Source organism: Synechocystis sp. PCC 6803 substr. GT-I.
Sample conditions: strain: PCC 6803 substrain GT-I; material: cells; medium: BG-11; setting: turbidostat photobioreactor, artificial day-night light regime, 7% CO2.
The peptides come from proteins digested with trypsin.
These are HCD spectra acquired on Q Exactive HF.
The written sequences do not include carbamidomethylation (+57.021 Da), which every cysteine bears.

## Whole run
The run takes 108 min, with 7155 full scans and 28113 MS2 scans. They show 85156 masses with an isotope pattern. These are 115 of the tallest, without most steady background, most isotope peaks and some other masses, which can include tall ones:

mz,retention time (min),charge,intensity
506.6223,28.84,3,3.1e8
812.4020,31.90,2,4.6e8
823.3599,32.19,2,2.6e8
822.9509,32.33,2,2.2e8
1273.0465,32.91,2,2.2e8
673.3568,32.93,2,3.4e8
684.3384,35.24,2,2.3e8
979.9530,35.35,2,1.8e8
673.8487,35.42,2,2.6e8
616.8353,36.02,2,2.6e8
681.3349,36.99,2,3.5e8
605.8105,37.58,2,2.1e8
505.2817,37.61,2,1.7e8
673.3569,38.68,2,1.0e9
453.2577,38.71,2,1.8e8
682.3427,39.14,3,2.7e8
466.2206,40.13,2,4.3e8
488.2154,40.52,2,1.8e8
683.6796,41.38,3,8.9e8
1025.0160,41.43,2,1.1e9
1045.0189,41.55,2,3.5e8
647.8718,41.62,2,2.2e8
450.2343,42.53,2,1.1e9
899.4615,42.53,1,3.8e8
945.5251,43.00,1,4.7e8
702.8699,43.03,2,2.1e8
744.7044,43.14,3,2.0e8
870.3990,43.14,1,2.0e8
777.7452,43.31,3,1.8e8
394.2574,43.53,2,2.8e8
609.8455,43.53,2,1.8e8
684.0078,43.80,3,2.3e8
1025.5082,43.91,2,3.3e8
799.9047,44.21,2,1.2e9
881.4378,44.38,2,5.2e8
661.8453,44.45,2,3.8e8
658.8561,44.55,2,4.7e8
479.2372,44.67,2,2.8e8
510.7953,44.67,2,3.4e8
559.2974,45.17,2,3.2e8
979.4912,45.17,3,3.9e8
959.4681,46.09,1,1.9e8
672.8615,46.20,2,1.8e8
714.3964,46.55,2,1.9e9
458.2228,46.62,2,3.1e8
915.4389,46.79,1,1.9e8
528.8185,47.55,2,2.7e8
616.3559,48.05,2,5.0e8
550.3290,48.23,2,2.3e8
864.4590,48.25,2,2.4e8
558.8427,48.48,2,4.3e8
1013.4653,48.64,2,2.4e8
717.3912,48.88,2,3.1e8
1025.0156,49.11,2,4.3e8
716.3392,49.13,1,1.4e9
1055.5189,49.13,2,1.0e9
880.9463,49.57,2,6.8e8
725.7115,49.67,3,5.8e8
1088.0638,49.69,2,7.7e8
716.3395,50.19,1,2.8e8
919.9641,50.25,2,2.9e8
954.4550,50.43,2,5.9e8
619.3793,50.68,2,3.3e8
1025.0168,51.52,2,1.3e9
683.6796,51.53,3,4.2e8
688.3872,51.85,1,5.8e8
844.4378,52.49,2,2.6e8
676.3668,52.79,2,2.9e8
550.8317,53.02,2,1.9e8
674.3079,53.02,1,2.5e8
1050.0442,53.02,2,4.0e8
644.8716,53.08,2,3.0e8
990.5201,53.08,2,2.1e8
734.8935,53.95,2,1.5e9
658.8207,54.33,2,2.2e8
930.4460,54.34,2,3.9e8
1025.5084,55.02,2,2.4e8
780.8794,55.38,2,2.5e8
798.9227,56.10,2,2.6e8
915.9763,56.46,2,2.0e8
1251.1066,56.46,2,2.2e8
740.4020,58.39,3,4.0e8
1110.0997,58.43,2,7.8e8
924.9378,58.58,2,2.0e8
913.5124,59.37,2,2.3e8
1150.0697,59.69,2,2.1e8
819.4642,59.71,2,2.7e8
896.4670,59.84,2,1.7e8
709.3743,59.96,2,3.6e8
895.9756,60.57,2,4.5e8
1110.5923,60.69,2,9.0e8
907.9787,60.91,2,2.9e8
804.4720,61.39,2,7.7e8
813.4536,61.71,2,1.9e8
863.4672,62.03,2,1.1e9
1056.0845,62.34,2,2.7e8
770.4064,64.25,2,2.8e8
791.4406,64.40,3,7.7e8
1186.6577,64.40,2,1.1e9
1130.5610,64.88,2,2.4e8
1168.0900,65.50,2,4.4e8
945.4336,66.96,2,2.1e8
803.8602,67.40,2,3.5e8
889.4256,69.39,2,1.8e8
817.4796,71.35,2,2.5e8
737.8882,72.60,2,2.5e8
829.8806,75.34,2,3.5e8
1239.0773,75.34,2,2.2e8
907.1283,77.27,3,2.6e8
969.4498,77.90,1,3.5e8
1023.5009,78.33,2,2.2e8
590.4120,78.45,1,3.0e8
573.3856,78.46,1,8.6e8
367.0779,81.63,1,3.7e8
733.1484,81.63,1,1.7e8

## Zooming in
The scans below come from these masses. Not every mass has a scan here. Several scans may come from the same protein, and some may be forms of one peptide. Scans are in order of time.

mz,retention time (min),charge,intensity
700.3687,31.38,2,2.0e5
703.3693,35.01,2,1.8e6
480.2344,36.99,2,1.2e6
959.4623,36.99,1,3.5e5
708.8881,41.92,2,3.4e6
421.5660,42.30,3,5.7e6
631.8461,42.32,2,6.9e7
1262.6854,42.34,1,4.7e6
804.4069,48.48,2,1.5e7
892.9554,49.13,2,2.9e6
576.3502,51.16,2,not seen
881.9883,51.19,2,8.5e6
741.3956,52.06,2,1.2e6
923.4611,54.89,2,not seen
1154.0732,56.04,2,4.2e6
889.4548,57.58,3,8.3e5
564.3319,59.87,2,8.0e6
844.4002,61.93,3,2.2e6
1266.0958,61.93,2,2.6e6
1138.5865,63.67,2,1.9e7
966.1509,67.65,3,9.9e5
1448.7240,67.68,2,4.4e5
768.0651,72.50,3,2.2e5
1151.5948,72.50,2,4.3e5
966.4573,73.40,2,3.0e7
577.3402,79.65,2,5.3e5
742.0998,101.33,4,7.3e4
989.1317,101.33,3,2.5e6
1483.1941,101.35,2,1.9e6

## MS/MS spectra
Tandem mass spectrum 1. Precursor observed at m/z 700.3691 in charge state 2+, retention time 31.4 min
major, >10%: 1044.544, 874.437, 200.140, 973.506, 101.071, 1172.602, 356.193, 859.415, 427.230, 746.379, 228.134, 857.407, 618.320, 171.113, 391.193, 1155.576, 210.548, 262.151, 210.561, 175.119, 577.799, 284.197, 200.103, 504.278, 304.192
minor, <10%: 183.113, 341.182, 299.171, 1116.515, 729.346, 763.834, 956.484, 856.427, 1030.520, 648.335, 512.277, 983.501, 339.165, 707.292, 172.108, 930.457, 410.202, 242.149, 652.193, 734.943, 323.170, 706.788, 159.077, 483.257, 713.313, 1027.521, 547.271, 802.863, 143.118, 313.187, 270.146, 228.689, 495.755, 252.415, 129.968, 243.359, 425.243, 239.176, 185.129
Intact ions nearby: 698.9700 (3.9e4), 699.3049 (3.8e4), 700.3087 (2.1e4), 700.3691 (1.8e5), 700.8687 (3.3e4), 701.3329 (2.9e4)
Candidate sequences:
1. NLQAVQQNLESR [99%]
Fragment ions:
175.119 → y1
262.151 → y2
391.193 → y3
504.278 → y4
618.320 → y5
746.379 → y6
874.437 → y7
973.506 → y8
1044.544 → y9
1172.602 → y10
228.134 → b2
356.193 → b3
427.230 → b4
729.346 → y6-NH3
856.427 → y7-H2O
857.407 → y7-NH3
956.484 → y8-NH3
1027.521 → y9-NH3
1155.576 → y10-NH3
577.799 → y10-H2O++
339.165 → b3-NH3
410.202 → b4-NH3
200.140 → a2
143.118 → int AV-CO
171.113 → int AV
172.108 → int QA-CO
200.103 → int QA
242.149 → int LQ
299.171 → int QAV
313.187 → int LQA
101.071 → imm. Q

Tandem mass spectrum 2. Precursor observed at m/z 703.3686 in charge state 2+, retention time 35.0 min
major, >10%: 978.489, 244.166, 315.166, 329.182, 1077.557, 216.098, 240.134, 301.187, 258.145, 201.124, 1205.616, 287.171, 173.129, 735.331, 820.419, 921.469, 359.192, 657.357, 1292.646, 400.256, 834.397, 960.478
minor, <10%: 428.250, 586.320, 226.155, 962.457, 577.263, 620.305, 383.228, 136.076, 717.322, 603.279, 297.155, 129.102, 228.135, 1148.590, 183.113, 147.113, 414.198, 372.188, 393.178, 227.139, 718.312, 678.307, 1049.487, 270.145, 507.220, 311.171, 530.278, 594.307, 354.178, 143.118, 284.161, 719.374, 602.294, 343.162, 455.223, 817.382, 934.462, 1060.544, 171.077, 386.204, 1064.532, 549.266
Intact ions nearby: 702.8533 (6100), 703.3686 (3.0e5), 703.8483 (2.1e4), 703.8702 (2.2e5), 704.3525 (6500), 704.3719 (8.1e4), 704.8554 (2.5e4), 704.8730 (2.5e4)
Candidate sequences:
1. ISGAVGTYANIDPK [99%]
Fragment ions:
147.113 → y1
244.166 → y2
359.192 → y3
657.357 → y6
921.469 → y8
978.489 → y9
1077.557 → y10
1148.590 → y11
1205.616 → y12
1292.646 → y13
201.124 → b2
258.145 → b3
329.182 → b4
428.250 → b5
586.320 → b7
820.419 → b9
934.462 → b10
129.102 → y1-H2O
226.155 → y2-H2O
227.139 → y2-NH3
960.478 → y9-H2O
530.278 → y10-H2O++
594.307 → y12-H2O++
183.113 → b2-H2O
240.134 → b3-H2O
311.171 → b4-H2O
173.129 → a2
301.187 → a4
400.256 → a5
216.098 → int SGA
228.135 → int NI
315.166 → int SGAV
343.162 → int NID
393.178 → int GTYA
414.198 → int ANID
136.076 → imm. Y

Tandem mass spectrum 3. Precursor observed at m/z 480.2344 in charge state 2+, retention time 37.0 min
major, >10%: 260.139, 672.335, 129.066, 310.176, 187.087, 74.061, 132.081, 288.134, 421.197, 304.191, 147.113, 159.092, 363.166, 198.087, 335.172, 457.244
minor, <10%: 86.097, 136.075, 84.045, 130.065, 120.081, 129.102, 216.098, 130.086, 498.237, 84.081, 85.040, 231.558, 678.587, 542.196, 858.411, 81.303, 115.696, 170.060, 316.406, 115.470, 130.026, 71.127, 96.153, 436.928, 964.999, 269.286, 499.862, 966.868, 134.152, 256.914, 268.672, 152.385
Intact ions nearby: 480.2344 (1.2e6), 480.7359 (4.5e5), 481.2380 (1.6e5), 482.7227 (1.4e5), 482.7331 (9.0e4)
Candidate sequences:
1. TWGSAFYK [99%]
Fragment ions:
147.113 → y1
310.176 → y2
457.244 → y3
672.335 → y6
858.411 → y7
288.134 → b2
129.102 → y1-H2O
130.086 → y1-NH3
421.197 → y7-NH3++
74.061 → a1
260.139 → a2
198.087 → int GSA-H2O
216.098 → int GSA
363.166 → int GSAF
84.081 → imm. K-NH3
120.081 → imm. F
136.075 → imm. Y
159.092 → imm. W

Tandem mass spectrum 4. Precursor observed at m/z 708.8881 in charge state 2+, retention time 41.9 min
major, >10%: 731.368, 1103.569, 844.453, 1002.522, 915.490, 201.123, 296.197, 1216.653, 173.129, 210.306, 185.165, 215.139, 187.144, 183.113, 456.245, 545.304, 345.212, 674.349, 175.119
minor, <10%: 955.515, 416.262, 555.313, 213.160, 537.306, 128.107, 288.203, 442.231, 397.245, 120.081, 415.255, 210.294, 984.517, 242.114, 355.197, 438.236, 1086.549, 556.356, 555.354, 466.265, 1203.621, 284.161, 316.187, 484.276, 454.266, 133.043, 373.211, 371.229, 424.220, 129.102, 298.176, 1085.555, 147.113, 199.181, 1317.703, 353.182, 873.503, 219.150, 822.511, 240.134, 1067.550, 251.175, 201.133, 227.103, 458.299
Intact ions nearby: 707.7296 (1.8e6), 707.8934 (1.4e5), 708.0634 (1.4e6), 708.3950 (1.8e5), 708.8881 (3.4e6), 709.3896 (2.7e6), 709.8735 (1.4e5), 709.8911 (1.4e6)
Candidate sequences:
1. VTITSALGEEQLR [99%]
Fragment ions:
175.119 → y1
288.203 → y2
416.262 → y3
545.304 → y4
674.349 → y5
731.368 → y6
844.453 → y7
915.490 → y8
1002.522 → y9
1103.569 → y10
1216.653 → y11
1317.703 → y12
201.123 → b2
415.255 → b4
984.517 → y9-H2O
1085.555 → y10-H2O
1086.549 → y10-NH3
183.113 → b2-H2O
296.197 → b3-H2O
397.245 → b4-H2O
484.276 → b5-H2O
555.313 → b6-H2O
173.129 → a2
187.144 → int TI-CO
215.139 → int TI
298.176 → int TIT-H2O
316.187 → int TIT
373.211 → int ITSA

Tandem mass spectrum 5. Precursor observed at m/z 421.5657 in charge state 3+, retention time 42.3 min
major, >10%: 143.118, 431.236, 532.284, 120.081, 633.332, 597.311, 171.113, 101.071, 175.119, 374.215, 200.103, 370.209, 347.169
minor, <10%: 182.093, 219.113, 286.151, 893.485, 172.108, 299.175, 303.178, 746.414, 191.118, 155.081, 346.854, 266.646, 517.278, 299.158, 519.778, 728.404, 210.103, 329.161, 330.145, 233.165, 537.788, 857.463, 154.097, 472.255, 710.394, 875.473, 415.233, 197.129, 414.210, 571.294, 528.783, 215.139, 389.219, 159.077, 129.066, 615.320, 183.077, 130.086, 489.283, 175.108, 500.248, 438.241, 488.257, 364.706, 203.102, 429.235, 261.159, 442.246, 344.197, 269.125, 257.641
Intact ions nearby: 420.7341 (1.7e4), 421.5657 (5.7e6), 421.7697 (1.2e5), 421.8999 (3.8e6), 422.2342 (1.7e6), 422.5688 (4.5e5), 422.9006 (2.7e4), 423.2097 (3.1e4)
Candidate sequences:
1. GIQAFLTTGAQR [99%]
Fragment ions:
175.119 → y1
303.178 → y2
374.215 → y3
431.236 → y4
532.284 → y5
266.646 → y5++
633.332 → y6
746.414 → y7
893.485 → y8
171.113 → b2
299.175 → b3
370.209 → b4
517.278 → b5
286.151 → y2-NH3
414.210 → y4-NH3
257.641 → y5-H2O++
615.320 → y6-H2O
728.404 → y7-H2O
364.706 → y7-H2O++
875.473 → y8-H2O
438.241 → y8-H2O++
537.788 → y10-H2O++
500.248 → b5-NH3
143.118 → a2
489.283 → a5
129.066 → int GA
159.077 → int TG
172.108 → int QA-CO
175.108 → int TT-CO
191.118 → int AF-CO
197.129 → int LT-H2O
200.103 → int QA
203.102 → int TT
215.139 → int LT
219.113 → int AF
233.165 → int FL-CO
261.159 → int FL
347.169 → int QAF
101.071 → imm. Q
120.081 → imm. F

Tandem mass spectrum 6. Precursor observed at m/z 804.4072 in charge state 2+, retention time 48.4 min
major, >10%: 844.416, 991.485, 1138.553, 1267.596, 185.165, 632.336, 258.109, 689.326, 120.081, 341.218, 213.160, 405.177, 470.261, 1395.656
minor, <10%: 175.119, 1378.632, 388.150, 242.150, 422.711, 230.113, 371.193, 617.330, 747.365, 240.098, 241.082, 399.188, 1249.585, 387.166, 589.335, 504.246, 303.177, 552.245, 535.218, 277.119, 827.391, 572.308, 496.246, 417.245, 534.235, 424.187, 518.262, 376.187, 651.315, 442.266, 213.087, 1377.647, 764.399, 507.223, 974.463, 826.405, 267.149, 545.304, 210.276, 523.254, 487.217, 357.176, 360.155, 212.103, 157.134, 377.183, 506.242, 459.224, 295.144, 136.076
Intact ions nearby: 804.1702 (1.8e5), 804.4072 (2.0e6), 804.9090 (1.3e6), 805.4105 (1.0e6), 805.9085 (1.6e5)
Candidate sequences:
1. VIQEFFPDSQLER [99%]
Fragment ions:
175.119 → y1
417.245 → y3
545.304 → y4
632.336 → y5
747.365 → y6
844.416 → y7
422.711 → y7++
991.485 → y8
496.246 → y8++
1138.553 → y9
1267.596 → y10
1395.656 → y11
213.160 → b2
341.218 → b3
470.261 → b4
617.330 → b5
764.399 → b6
826.405 → y7-H2O
827.391 → y7-NH3
974.463 → y8-NH3
1249.585 → y10-H2O
1377.647 → y11-H2O
1378.632 → y11-NH3
689.326 → y11-H2O++
185.165 → a2
442.266 → a4
589.335 → a5
213.087 → int PD
230.113 → int QE-CO
240.098 → int QE-H2O
242.150 → int IQ
258.109 → int QE
267.149 → int FF-CO
277.119 → int EF
295.144 → int FF
360.155 → int FPD
371.193 → int IQE
387.166 → int QEF-H2O
405.177 → int QEF
424.187 → int EFF
507.223 → int FFPD
518.262 → int IQEF
552.245 → int QEFF
120.081 → imm. F

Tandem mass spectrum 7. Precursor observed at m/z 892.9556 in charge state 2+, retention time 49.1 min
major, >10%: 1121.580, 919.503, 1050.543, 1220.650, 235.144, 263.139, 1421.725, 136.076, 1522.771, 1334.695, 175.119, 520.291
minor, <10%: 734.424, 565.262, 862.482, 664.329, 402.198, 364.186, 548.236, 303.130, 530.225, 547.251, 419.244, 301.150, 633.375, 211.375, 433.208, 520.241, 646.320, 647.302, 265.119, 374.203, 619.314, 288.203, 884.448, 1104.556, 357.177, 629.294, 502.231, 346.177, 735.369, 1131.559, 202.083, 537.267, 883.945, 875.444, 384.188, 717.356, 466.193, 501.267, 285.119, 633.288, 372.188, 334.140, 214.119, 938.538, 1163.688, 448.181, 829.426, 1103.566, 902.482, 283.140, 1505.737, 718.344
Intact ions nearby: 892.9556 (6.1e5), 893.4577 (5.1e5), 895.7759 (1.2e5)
Candidate sequences:
1. VYTSNVAMGQTLTMLR [99%]
Fragment ions:
175.119 → y1
288.203 → y2
419.244 → y3
520.291 → y4
633.375 → y5
734.424 → y6
862.482 → y7
919.503 → y8
1050.543 → y9
1121.580 → y10
1220.650 → y11
1334.695 → y12
1421.725 → y13
1522.771 → y14
263.139 → b2
364.186 → b3
565.262 → b5
664.329 → b6
735.369 → b7
902.482 → y8-NH3
1103.566 → y10-H2O
1104.556 → y10-NH3
1505.737 → y14-NH3
346.177 → b3-H2O
433.208 → b4-H2O
547.251 → b5-H2O
548.236 → b5-NH3
646.320 → b6-H2O
647.302 → b6-NH3
717.356 → b7-H2O
718.344 → b7-NH3
235.144 → a2
537.267 → a5
883.945 → prec-H2O++
884.448 → prec-NH3++
202.083 → int SN
214.119 → int NV
265.119 → int YT
283.140 → int SNV-H2O
285.119 → int TSN-H2O
301.150 → int SNV
303.130 → int TSN
372.188 → int SNVA
402.198 → int TSNV
466.193 → int YTSN
136.076 → imm. Y

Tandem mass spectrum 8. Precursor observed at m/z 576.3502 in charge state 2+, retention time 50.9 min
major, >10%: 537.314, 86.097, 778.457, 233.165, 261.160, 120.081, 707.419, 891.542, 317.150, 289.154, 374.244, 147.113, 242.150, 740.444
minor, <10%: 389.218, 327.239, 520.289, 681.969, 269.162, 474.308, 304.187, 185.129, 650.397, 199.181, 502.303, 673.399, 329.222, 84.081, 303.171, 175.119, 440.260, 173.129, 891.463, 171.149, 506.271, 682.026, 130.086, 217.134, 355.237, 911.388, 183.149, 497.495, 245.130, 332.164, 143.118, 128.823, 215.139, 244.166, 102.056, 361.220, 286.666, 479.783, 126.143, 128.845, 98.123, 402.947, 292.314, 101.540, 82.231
Candidate sequences:
1. FLLAGIPPAPR [99%]
Fragment ions:
175.119 → y1
440.260 → y4
537.314 → y5
269.162 → y5++
650.397 → y6
707.419 → y7
778.457 → y8
891.542 → y9
261.160 → b2
374.244 → b3
502.303 → b5
520.289 → y5-NH3
233.165 → a2
474.308 → a5
185.129 → int LA
242.150 → int LAG
355.237 → int LLAG
86.097 → imm. L/I
120.081 → imm. F

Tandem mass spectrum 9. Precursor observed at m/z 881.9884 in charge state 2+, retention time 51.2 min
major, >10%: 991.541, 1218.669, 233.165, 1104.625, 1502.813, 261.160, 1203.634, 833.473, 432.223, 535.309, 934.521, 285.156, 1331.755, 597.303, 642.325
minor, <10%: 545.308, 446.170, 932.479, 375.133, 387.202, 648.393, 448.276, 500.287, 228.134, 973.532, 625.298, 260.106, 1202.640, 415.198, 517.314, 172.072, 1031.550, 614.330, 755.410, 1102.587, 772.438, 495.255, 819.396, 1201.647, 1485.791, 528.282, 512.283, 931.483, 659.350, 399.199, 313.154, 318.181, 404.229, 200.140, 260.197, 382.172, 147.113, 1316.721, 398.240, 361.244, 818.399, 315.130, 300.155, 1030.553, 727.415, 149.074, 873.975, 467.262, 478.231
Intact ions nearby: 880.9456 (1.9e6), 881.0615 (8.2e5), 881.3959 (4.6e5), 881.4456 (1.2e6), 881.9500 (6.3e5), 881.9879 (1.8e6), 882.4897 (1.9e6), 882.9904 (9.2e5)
Candidate sequences:
1. FIGNLNIGTGQLSSTLK [99%]
Fragment ions:
147.113 → y1
260.197 → y2
361.244 → y3
448.276 → y4
535.309 → y5
648.393 → y6
833.473 → y8
934.521 → y9
991.541 → y10
1104.625 → y11
1218.669 → y12
1331.755 → y13
1502.813 → y15
261.160 → b2
318.181 → b3
432.223 → b4
545.308 → b5
659.350 → b6
772.438 → b7
973.532 → y10-H2O
1201.647 → y12-NH3
415.198 → b4-NH3
528.282 → b5-NH3
642.325 → b6-NH3
755.410 → b7-NH3
233.165 → a2
404.229 → a4
517.314 → a5
172.072 → int GN
200.140 → int NL-CO
228.134 → int NL
285.156 → int IGN
398.240 → int IGNL
399.199 → int GNLN
Another precursor seems to contribute: MQDAITAVINSADVQGK, charge 2, m/z 880.95; its peaks: b2 260.106, b3 375.133, b4 446.170, y8 818.399, y9 931.483, y10 1030.553, y12 1202.640

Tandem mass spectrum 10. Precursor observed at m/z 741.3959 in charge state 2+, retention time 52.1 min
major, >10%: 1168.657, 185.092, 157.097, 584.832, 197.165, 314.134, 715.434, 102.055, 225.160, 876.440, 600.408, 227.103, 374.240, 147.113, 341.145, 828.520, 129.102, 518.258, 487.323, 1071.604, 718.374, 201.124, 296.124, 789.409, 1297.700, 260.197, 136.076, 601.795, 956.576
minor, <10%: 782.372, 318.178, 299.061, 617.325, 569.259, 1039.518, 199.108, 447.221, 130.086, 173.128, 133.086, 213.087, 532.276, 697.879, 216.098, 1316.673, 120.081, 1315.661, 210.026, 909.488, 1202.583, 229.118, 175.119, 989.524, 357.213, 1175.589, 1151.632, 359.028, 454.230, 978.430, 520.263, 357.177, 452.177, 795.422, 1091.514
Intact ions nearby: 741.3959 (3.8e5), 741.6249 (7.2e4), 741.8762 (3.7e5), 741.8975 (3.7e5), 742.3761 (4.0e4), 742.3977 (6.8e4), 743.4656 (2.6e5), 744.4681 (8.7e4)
Candidate sequences:
1. SPEPDQLDLLNLK [99%]
Fragment ions:
147.113 → y1
260.197 → y2
374.240 → y3
487.323 → y4
600.408 → y5
715.434 → y6
828.520 → y7
956.576 → y8
1071.604 → y9
1168.657 → y10
584.832 → y10++
1297.700 → y11
697.879 → y12++
185.092 → b2
314.134 → b3
129.102 → y1-H2O
130.086 → y1-NH3
357.213 → y3-NH3
1151.632 → y10-NH3
296.124 → b3-H2O
157.097 → a2
199.108 → int PE-CO
201.124 → int LD-CO
213.087 → int PD
227.103 → int PE
229.118 → int LD
341.145 → int PDQ
357.177 → int DQL
454.230 → int PDQL
569.259 → int PDQLD
102.055 → imm. E

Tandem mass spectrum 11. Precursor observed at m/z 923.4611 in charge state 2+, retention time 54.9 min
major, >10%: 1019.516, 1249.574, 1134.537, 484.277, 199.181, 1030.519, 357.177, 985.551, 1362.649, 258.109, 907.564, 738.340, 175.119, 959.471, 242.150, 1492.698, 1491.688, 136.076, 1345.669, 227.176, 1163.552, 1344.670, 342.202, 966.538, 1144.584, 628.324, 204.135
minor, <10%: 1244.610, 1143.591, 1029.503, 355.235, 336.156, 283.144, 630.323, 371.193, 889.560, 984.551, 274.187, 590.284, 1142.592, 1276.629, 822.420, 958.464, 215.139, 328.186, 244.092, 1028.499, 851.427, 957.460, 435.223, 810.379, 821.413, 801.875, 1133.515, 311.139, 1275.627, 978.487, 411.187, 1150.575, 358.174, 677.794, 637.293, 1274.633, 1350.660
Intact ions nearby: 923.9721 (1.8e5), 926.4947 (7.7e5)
Candidate sequences:
1. LIQELDDPALTEAFDR [99%]
Fragment ions:
175.119 → y1
637.293 → y5
738.340 → y6
851.427 → y7
1019.516 → y9
1134.537 → y10
1249.574 → y11
1362.649 → y12
1491.688 → y13
810.379 → y14++
227.176 → b2
355.235 → b3
484.277 → b4
801.875 → y14-NH3++
978.487 → b9-NH3
199.181 → a2
215.139 → int LT
242.150 → int IQ
258.109 → int QE
371.193 → int IQE
1492.698 → y13 iso1

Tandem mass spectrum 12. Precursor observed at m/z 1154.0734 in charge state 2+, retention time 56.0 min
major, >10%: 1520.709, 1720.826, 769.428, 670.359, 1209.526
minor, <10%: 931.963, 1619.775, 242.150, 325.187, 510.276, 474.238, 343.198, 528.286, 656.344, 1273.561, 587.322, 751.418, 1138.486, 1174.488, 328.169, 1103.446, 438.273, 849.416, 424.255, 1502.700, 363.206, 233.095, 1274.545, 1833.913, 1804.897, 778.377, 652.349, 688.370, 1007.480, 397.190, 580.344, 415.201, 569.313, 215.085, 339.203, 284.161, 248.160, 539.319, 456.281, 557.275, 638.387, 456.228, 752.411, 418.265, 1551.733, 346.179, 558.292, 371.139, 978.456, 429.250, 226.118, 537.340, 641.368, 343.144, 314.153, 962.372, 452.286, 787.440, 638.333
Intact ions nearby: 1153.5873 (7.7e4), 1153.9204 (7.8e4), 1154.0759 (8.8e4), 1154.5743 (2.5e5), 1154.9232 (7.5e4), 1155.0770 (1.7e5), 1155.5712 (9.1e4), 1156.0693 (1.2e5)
Candidate sequences:
1. MTIQLTVPTIACEACAEAVTK [99%]
Fragment ions:
248.160 → y2
418.265 → y4
778.377 → y7
849.416 → y8
978.456 → y9
1138.486 → y10
1209.526 → y11
1520.709 → y14
1619.775 → y15
1720.826 → y16
1833.913 → y17
233.095 → b2
346.179 → b3
474.238 → b4
587.322 → b5
688.370 → b6
787.440 → b7
1502.700 → y14-H2O
215.085 → b2-H2O
328.169 → b3-H2O
456.228 → b4-H2O
569.313 → b5-H2O
670.359 → b6-H2O
769.428 → b7-H2O
242.150 → int IQ
325.187 → int TIQ-H2O
343.198 → int TIQ
456.281 → int TIQL

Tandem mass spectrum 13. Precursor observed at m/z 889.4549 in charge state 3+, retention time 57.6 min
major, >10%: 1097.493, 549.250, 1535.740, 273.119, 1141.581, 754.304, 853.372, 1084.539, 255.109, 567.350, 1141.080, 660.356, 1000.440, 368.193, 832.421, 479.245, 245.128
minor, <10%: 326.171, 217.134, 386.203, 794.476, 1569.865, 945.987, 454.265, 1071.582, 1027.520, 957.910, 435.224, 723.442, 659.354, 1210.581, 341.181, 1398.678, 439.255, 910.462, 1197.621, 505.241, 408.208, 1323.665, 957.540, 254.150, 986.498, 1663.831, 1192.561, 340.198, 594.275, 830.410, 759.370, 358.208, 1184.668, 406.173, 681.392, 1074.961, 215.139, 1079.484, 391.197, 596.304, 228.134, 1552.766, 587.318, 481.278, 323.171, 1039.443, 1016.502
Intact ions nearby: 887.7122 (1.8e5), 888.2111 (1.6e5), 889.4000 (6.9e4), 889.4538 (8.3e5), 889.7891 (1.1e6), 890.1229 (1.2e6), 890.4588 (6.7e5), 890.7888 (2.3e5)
Candidate sequences:
1. GNTLLNYAGVKPDLLPFVCDASSSK [99%]
Fragment ions:
408.208 → y4
479.245 → y5
594.275 → y6
754.304 → y7
853.372 → y8
1000.440 → y9
1097.493 → y10
549.250 → y10++
1210.581 → y11
1323.665 → y12
1535.740 → y14
1663.831 → y15
832.421 → y15++
910.462 → y17++
945.987 → y18++
1027.520 → y19++
1084.539 → y20++
1141.080 → y21++
1197.621 → y22++
273.119 → b3
386.203 → b4
1569.865 → b15
1079.484 → y10-H2O
1192.561 → y11-H2O
255.109 → b3-H2O
368.193 → b4-H2O
481.278 → b5-H2O
596.304 → b6-NH3
759.370 → b7-NH3
830.410 → b8-NH3
986.498 → b10-NH3
358.208 → a4
215.139 → int TL
217.134 → int PF-CO
228.134 → int LN
245.128 → int PF
326.171 → int PDL
341.181 → int KPD
391.197 → int LNY
406.173 → int NYAG
439.255 → int PDLL
454.265 → int KPDL
1141.581 → y21++ iso1

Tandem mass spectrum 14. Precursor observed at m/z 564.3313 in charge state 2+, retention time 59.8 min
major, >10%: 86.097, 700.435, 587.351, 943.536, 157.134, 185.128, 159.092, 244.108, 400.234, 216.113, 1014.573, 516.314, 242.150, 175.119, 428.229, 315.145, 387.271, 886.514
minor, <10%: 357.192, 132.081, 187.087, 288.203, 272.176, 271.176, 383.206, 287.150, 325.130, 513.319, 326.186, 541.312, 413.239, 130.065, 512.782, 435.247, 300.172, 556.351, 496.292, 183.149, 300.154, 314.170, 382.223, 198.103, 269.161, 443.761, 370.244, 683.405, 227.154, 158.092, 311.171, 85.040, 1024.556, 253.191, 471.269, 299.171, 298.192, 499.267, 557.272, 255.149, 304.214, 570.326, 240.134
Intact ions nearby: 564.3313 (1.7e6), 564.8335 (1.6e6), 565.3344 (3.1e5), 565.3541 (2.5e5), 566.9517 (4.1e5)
Candidate sequences:
1. LAGWLAEVLR [99%]
Fragment ions:
175.119 → y1
288.203 → y2
387.271 → y3
516.314 → y4
587.351 → y5
700.435 → y6
886.514 → y7
443.761 → y7++
943.536 → y8
1014.573 → y9
185.128 → b2
242.150 → b3
428.229 → b4
541.312 → b5
158.092 → y1-NH3
271.176 → y2-NH3
370.244 → y3-NH3
570.326 → y5-NH3
683.405 → y6-NH3
435.247 → y7-NH3++
157.134 → a2
400.234 → a4
513.319 → a5
216.113 → int GW-CO
244.108 → int GW
272.176 → int WL-CO
300.154 → int AEV
300.172 → int WL
314.170 → int LAE
315.145 → int AGW
357.192 → int GWL
413.239 → int LAEV
86.097 → imm. L/I
159.092 → imm. W

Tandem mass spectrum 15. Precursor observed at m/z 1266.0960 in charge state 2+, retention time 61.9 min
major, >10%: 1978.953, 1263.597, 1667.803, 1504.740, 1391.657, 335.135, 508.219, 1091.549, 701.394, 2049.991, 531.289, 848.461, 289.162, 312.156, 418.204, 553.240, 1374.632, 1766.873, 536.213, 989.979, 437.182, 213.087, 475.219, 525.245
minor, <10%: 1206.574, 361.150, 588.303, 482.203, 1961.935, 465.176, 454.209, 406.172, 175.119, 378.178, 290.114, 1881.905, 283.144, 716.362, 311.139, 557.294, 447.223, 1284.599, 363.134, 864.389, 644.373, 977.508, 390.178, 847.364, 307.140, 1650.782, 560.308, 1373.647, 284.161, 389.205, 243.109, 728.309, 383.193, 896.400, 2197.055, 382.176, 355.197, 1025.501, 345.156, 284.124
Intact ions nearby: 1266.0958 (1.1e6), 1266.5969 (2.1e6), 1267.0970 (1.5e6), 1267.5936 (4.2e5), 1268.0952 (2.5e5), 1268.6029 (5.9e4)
Candidate sequences:
1. GNYFAPDVYLQGDNEFGLLENR [98%]
Fragment ions:
175.119 → y1
289.162 → y2
418.204 → y3
531.289 → y4
644.373 → y5
701.394 → y6
848.461 → y7
977.508 → y8
1091.549 → y9
1206.574 → y10
1263.597 → y11
1391.657 → y12
1504.740 → y13
1667.803 → y14
1766.873 → y15
1881.905 → y16
1978.953 → y17
989.979 → y17++
2049.991 → y18
1025.501 → y18++
2197.055 → y19
335.135 → b3
482.203 → b4
553.240 → b5
864.389 → b8
1373.647 → y12-H2O
1374.632 → y12-NH3
1650.782 → y14-NH3
1961.935 → y17-NH3
465.176 → b4-NH3
536.213 → b5-NH3
847.364 → b8-NH3
307.140 → a3
454.209 → a4
525.245 → a5
213.087 → int PD
283.144 → int YF-CO
284.124 → int APD
311.139 → int YF
312.156 → int PDV
382.176 → int YFA
383.193 → int APDV
447.223 → int EFGL
475.219 → int PDVY
588.303 → int PDVYL
716.362 → int PDVYLQ

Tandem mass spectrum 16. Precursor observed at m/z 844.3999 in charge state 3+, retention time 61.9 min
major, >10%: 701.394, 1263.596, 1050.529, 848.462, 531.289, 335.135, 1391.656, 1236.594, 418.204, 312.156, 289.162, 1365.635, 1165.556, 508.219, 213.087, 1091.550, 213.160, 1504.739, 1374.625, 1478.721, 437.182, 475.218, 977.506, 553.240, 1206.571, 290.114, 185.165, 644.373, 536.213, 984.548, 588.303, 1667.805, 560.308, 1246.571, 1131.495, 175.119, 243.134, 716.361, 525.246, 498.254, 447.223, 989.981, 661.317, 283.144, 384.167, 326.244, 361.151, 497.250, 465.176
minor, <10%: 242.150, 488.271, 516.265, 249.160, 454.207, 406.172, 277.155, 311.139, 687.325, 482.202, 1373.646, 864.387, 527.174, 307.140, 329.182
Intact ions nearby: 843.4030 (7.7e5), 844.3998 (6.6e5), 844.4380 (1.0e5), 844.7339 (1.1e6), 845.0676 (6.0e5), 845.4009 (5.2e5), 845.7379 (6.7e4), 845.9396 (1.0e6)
The same neutral mass as scan 15, at another charge and at about the same time. The peaks in common include scan 15's y8, y9, y10, y11, y12, y13, y14 and y17++.
Candidate sequences:
1. GNYFAPDVYLQGDNEFGLLENR [98%]
Fragment ions:
175.119 → y1
289.162 → y2
418.204 → y3
531.289 → y4
644.373 → y5
701.394 → y6
848.462 → y7
977.506 → y8
1091.550 → y9
1206.571 → y10
1263.596 → y11
1391.656 → y12
1504.739 → y13
1667.805 → y14
989.981 → y17++
335.135 → b3
482.202 → b4
553.240 → b5
864.387 → b8
1246.571 → y11-NH3
1373.646 → y12-H2O
1374.625 → y12-NH3
687.325 → y12-H2O++
465.176 → b4-NH3
536.213 → b5-NH3
307.140 → a3
454.207 → a4
525.246 → a5
213.087 → int PD
242.150 → int LQ
243.134 → int LE
249.160 → int YL-CO
277.155 → int YL
283.144 → int YF-CO
311.139 → int YF
312.156 → int PDV
447.223 → int EFGL
475.218 → int PDVY
588.303 → int PDVYL
716.361 → int PDVYLQ

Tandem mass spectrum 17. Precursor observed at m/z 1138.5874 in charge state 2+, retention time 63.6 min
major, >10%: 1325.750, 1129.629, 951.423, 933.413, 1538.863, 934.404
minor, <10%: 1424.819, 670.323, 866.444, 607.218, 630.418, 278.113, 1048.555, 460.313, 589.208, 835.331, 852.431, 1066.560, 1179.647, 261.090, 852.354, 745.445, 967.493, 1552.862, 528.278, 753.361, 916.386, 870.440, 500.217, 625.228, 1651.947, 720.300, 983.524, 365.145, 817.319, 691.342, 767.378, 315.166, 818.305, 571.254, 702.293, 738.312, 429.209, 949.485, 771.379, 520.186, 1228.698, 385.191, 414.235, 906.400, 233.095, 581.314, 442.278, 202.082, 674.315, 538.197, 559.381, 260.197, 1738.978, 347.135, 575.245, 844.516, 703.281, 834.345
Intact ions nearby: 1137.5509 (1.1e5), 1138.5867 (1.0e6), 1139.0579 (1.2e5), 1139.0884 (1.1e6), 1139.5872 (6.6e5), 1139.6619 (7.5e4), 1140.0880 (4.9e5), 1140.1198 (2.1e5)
Candidate sequences:
1. EMYNSLNVPVPGMVDAVTVLK [99%]
Fragment ions:
260.197 → y2
460.313 → y4
559.381 → y5
630.418 → y6
745.445 → y7
844.516 → y8
1129.629 → y11
1228.698 → y12
1325.750 → y13
1424.819 → y14
1538.863 → y15
1651.947 → y16
1738.978 → y17
261.090 → b2
538.197 → b4
625.228 → b5
738.312 → b6
852.354 → b7
951.423 → b8
520.186 → b4-H2O
607.218 → b5-H2O
720.300 → b6-H2O
834.345 → b7-H2O
835.331 → b7-NH3
933.413 → b8-H2O
934.404 → b8-NH3
233.095 → a2
202.082 → int NS
278.113 → int YN
315.166 → int NSL
347.135 → int YNS-H2O
365.145 → int YNS
385.191 → int VPGM
414.235 → int SLNV
429.209 → int NSLN
500.217 → int PGMVD
571.254 → int PGMVDA
581.314 → int PVPGMV

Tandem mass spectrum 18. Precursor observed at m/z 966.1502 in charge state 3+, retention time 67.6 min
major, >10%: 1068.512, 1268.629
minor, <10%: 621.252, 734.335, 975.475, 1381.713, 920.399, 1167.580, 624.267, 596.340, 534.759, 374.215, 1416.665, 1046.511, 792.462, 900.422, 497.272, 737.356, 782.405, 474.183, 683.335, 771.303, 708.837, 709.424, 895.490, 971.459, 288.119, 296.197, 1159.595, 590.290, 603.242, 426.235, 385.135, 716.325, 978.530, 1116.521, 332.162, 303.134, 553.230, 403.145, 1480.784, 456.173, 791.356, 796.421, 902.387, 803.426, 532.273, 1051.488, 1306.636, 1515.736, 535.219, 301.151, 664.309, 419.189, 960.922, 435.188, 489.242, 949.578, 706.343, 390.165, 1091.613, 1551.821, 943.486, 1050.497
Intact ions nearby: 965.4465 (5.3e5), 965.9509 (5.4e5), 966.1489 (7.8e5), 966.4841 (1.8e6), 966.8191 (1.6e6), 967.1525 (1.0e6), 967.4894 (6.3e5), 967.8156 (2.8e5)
Candidate sequences:
1. ADSEAFLGEPVTQAVITVPAYFTDAQR [99%]
Fragment ions:
374.215 → y3
489.242 → y4
590.290 → y5
737.356 → y6
900.422 → y7
971.459 → y8
1068.512 → y9
534.759 → y9++
1167.580 → y10
1268.629 → y11
1381.713 → y12
1480.784 → y13
1551.821 → y14
403.145 → b4
474.183 → b5
621.252 → b6
734.335 → b7
791.356 → b8
920.399 → b9
1116.521 → b11
1416.665 → b14
1515.736 → b15
1050.497 → y9-H2O
1051.488 → y9-NH3
385.135 → b4-H2O
456.173 → b5-H2O
603.242 → b6-H2O
716.325 → b7-H2O
902.387 → b9-H2O
706.343 → a7
288.119 → int SEA
301.151 → int TQA
332.162 → int PAY
426.235 → int PVTQ
435.188 → int SEAF
497.272 → int PVTQA
596.340 → int PVTQAV

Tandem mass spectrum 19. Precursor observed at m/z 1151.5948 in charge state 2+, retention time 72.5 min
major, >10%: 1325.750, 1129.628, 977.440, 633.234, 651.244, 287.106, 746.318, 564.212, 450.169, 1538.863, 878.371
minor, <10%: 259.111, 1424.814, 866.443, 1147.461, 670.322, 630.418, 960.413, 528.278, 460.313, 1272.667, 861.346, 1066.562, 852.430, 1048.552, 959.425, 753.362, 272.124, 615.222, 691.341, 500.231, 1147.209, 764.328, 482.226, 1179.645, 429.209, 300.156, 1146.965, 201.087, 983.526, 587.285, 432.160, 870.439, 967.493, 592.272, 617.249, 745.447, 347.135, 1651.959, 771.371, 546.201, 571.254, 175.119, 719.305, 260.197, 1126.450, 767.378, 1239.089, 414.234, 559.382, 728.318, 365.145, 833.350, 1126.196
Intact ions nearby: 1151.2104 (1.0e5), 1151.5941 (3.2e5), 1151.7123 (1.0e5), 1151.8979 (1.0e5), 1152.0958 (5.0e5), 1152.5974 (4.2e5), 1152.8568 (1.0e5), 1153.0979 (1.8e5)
Compared with scan 17, this peptide measures about 26.01 Da heavier. The peaks in common include that scan's y4, y5, y6, y7, y11, y13, y14 and y15. Moved by the same mass: scan 17's b2 to 287.106, b4 to 564.212, b5 to 651.244, b6 to 764.328, b7 to 878.371.
Candidate sequences:
1. (+26.02)-EMYNSLNVPVPGMVDAVTVLK [90%]
Fragment ions:
260.197 → y2
460.313 → y4
559.382 → y5
630.418 → y6
745.447 → y7
1129.628 → y11
1325.750 → y13
1424.814 → y14
1538.863 → y15
287.106 → b2
450.169 → b3
564.212 → b4
651.244 → b5
764.328 → b6
878.371 → b7
977.440 → b8
432.160 → b3-H2O
546.201 → b4-H2O
633.234 → b5-H2O
746.318 → b6-H2O
861.346 → b7-NH3
959.425 → b8-H2O
960.413 → b8-NH3
259.111 → a2
347.135 → int YNS-H2O
365.145 → int YNS
414.234 → int SLNV
429.209 → int NSLN
571.254 → int PGMVDA

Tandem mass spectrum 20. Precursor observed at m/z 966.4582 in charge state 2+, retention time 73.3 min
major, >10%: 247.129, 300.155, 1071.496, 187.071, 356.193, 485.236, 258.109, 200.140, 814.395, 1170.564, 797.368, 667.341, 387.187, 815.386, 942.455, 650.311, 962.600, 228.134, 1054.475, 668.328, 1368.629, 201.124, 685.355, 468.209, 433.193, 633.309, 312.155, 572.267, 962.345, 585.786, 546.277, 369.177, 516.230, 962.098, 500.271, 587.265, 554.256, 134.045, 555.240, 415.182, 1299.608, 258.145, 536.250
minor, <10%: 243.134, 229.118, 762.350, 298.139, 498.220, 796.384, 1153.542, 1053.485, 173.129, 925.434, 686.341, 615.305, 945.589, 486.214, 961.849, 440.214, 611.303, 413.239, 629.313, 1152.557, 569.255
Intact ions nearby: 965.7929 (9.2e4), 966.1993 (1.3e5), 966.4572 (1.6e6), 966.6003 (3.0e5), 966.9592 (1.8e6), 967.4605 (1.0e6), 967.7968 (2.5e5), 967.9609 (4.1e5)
Candidate sequences:
1. NLQESLEQEVESLGELD [99%]
Fragment ions:
134.045 → y1
247.129 → y2
433.193 → y4
546.277 → y5
633.309 → y6
762.350 → y7
228.134 → b2
356.193 → b3
485.236 → b4
572.267 → b5
685.355 → b6
814.395 → b7
942.455 → b8
1071.496 → b9
1170.564 → b10
1299.608 → b11
229.118 → y2-H2O
415.182 → y4-H2O
468.209 → b4-NH3
554.256 → b5-H2O
555.240 → b5-NH3
667.341 → b6-H2O
668.328 → b6-NH3
796.384 → b7-H2O
797.368 → b7-NH3
925.434 → b8-NH3
1053.485 → b9-H2O
1054.475 → b9-NH3
1152.557 → b10-H2O
1153.542 → b10-NH3
1368.629 → b12-H2O
200.140 → a2
173.129 → int SL-CO
187.071 → int GE
201.124 → int SL
243.134 → int LE
258.109 → int QE
258.145 → int SLG
300.155 → int LGE
387.187 → int ESLG
413.239 → int LGEL

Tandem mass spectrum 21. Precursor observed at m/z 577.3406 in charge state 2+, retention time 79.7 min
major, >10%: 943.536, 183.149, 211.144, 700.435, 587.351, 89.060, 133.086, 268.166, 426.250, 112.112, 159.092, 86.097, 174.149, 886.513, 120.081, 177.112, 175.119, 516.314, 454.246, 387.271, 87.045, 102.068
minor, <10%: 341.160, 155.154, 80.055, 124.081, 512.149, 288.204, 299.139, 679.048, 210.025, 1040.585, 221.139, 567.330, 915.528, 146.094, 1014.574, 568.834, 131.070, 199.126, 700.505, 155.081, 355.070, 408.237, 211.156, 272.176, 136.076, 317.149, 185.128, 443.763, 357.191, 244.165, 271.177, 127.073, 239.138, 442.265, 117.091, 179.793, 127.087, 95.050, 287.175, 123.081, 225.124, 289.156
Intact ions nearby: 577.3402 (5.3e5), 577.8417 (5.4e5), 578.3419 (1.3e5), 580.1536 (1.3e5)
Against scan 14, this peptide measures about 26.02 Da heavier. Shared peaks include that scan's y3, y4, y5, y6, y7, y7++, y8 and y9. Shifted by that mass: that scan's b2 to 211.144, b3 to 268.166, b4 to 454.246, b5 to 567.330.
Candidate sequences:
1. (+26.02)-LAGWLAEVLR [85%]
Fragment ions:
175.119 → y1
288.204 → y2
387.271 → y3
516.314 → y4
587.351 → y5
700.435 → y6
886.513 → y7
443.763 → y7++
943.536 → y8
1014.574 → y9
211.144 → b2
268.166 → b3
454.246 → b4
567.330 → b5
271.177 → y2-NH3
112.112 → a1
183.149 → a2
426.250 → a4
185.128 → int LA
357.191 → int GWL
86.097 → imm. L/I
159.092 → imm. W

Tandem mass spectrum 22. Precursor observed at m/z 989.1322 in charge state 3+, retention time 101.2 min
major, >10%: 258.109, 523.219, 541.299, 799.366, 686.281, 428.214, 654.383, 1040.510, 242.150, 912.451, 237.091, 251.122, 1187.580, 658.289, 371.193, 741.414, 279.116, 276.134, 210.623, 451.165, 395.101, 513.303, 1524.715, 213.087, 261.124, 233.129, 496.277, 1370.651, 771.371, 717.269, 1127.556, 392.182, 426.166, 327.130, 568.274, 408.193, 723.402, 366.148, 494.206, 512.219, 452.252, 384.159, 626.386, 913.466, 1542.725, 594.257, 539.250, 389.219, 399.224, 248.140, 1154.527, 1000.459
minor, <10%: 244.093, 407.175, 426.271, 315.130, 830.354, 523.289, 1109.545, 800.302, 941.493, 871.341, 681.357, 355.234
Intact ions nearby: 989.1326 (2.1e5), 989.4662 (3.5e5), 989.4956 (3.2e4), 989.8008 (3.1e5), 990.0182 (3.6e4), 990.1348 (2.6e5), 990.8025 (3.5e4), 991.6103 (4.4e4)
Candidate sequences:
1. DAALGLLSAEDANETAPYFDYIIQFMS [99%]
Fragment ions:
237.091 → y2
384.159 → y3
512.219 → y4
258.109 → b3
371.193 → b4
428.214 → b5
541.299 → b6
654.383 → b7
741.414 → b8
941.493 → b10
1127.556 → b12
1370.651 → b14
1542.725 → b16
366.148 → y3-H2O
494.206 → y4-H2O
523.289 → b6-H2O
723.402 → b8-H2O
1109.545 → b12-H2O
1524.715 → b16-H2O
513.303 → a6
626.386 → a7
242.150 → int ALG
315.130 → int ANE
355.234 → int IIQ
389.219 → int IQF
392.182 → int DYI
407.175 → int QFM
408.193 → int PYF
426.166 → int YFD
523.219 → int PYFD
539.250 → int FDYI
686.281 → int PYFDY
799.366 → int PYFDYI

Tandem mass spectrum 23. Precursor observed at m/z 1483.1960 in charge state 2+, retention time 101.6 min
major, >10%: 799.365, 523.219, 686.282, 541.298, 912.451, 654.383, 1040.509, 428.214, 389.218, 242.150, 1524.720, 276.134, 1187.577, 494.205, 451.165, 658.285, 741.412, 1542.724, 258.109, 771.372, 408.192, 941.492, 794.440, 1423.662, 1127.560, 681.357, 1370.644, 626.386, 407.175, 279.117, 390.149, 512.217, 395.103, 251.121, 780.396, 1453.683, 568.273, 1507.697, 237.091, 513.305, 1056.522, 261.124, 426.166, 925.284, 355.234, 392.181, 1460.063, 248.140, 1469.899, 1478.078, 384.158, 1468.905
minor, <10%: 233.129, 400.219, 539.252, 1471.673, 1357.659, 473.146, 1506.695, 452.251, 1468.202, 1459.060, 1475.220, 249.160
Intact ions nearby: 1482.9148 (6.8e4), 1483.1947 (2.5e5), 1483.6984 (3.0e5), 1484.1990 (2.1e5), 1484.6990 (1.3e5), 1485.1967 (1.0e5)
The same neutral mass as scan 22, in a different charge state and at about the same time. Shared peaks include scan 22's b8, b10, b12, b14, b16, y2, y3 and y4.
Candidate sequences:
1. DAALGLLSAEDANETAPYFDYIIQFMS [99%]
Fragment ions:
237.091 → y2
384.158 → y3
512.217 → y4
1423.662 → y11
258.109 → b3
428.214 → b5
541.298 → b6
654.383 → b7
741.412 → b8
941.492 → b10
1056.522 → b11
1127.560 → b12
1370.644 → b14
1542.724 → b16
494.205 → y4-H2O
794.440 → b9-H2O
1453.683 → b15-H2O
1524.720 → b16-H2O
400.219 → a5
513.305 → a6
626.386 → a7
242.150 → int ALG
355.234 → int IIQ
389.218 → int IQF
392.181 → int DYI
407.175 → int QFM
408.192 → int PYF
426.166 → int YFD
523.219 → int PYFD
539.252 → int FDYI
686.282 → int PYFDY
799.365 → int PYFDYI

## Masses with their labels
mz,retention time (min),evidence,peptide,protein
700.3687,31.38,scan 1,NLQAVQQNLESR,Slr6012 protein (Q6YRT3)
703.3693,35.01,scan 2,ISGAVGTYANIDPK,purB
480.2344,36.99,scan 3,TWGSAFYK,Slr0147 protein (P74446)
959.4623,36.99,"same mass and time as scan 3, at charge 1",TWGSAFYK,Slr0147 protein (P74446)
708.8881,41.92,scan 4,VTITSALGEEQLR,Ssr2857 protein (P73213)
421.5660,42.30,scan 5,GIQAFLTTGAQR,apcD
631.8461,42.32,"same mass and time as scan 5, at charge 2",GIQAFLTTGAQR,apcD
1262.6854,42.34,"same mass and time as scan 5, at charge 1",GIQAFLTTGAQR,apcD
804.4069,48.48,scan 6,VIQEFFPDSQLER,dnaK1
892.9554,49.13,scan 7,VYTSNVAMGQTLTMLR,Slr1617 protein (P72895)
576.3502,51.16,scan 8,FLLAGIPPAPR,dnaK1
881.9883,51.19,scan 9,FIGNLNIGTGQLSSTLK,Slr1617 protein (P72895)
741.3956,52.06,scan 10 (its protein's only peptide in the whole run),SPEPDQLDLLNLK,Slr1724 protein (P73856) (rests on one peptide)
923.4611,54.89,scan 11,LIQELDDPALTEAFDR,Slr6012 protein (Q6YRT3)
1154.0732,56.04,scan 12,MTIQLTVPTIACEACAEAVTK,Ssr2857 protein (P73213)
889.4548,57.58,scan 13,GNTLLNYAGVKPDLLPFVCDASSSK,Slr1610 protein (P72888)
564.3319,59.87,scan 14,LAGWLAEVLR,purB
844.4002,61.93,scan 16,GNYFAPDVYLQGDNEFGLLENR,Slr0147 protein (P74446)
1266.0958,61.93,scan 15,GNYFAPDVYLQGDNEFGLLENR,Slr0147 protein (P74446)
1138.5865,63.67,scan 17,EMYNSLNVPVPGMVDAVTVLK,apcD
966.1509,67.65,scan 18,ADSEAFLGEPVTQAVITVPAYFTDAQR,dnaK1
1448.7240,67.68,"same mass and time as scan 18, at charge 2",ADSEAFLGEPVTQAVITVPAYFTDAQR,dnaK1
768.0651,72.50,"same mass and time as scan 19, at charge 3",(+26.02)-EMYNSLNVPVPGMVDAVTVLK,apcD
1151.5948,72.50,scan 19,(+26.02)-EMYNSLNVPVPGMVDAVTVLK,apcD
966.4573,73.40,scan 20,NLQESLEQEVESLGELD,Slr0443 protein (P74379)
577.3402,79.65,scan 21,(+26.02)-LAGWLAEVLR,purB
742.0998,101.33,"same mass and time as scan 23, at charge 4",DAALGLLSAEDANETAPYFDYIIQFMS,apcD
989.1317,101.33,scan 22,DAALGLLSAEDANETAPYFDYIIQFMS,apcD
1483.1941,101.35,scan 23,DAALGLLSAEDANETAPYFDYIIQFMS,apcD

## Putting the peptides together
- Scans 1 and 11: 2 peptides of Slr6012 protein (slr6012, Q6YRT3). These scans cover residues 127-138 and 698-713 of its 730 residues.
- Scans 2, 14 and 21: 2 peptides of Adenylosuccinate lyase (purB, P74384). These scans cover residues 154-163 and 180-193 of its 431 residues.
- Scans 3, 15 and 16: 2 peptides of Slr0147 protein (slr0147, P74446). These scans cover residues 86-107 and 145-152 of its 292 residues.
- Scans 4 and 12: 2 peptides of Ssr2857 protein (ssr2857, P73213). These scans cover residues 1-21 and 41-53 of its 64 residues.
- Scans 5, 17, 19, 22 and 23: 3 peptides of Allophycocyanin subunit alpha-B (apcD, P72870). These scans cover residues 25-36 and 114-161 of its 161 residues.
- Scans 6, 8 and 18: 3 peptides of Chaperone protein dnaK1 (dnaK1, Q55154). These scans cover residues 123-149, 346-358 and 452-462 of its 692 residues.
- Scans 7 and 9: 2 peptides of Slr1617 protein (slr1617, P72895). These scans cover residues 191-206 and 335-351 of its 411 residues.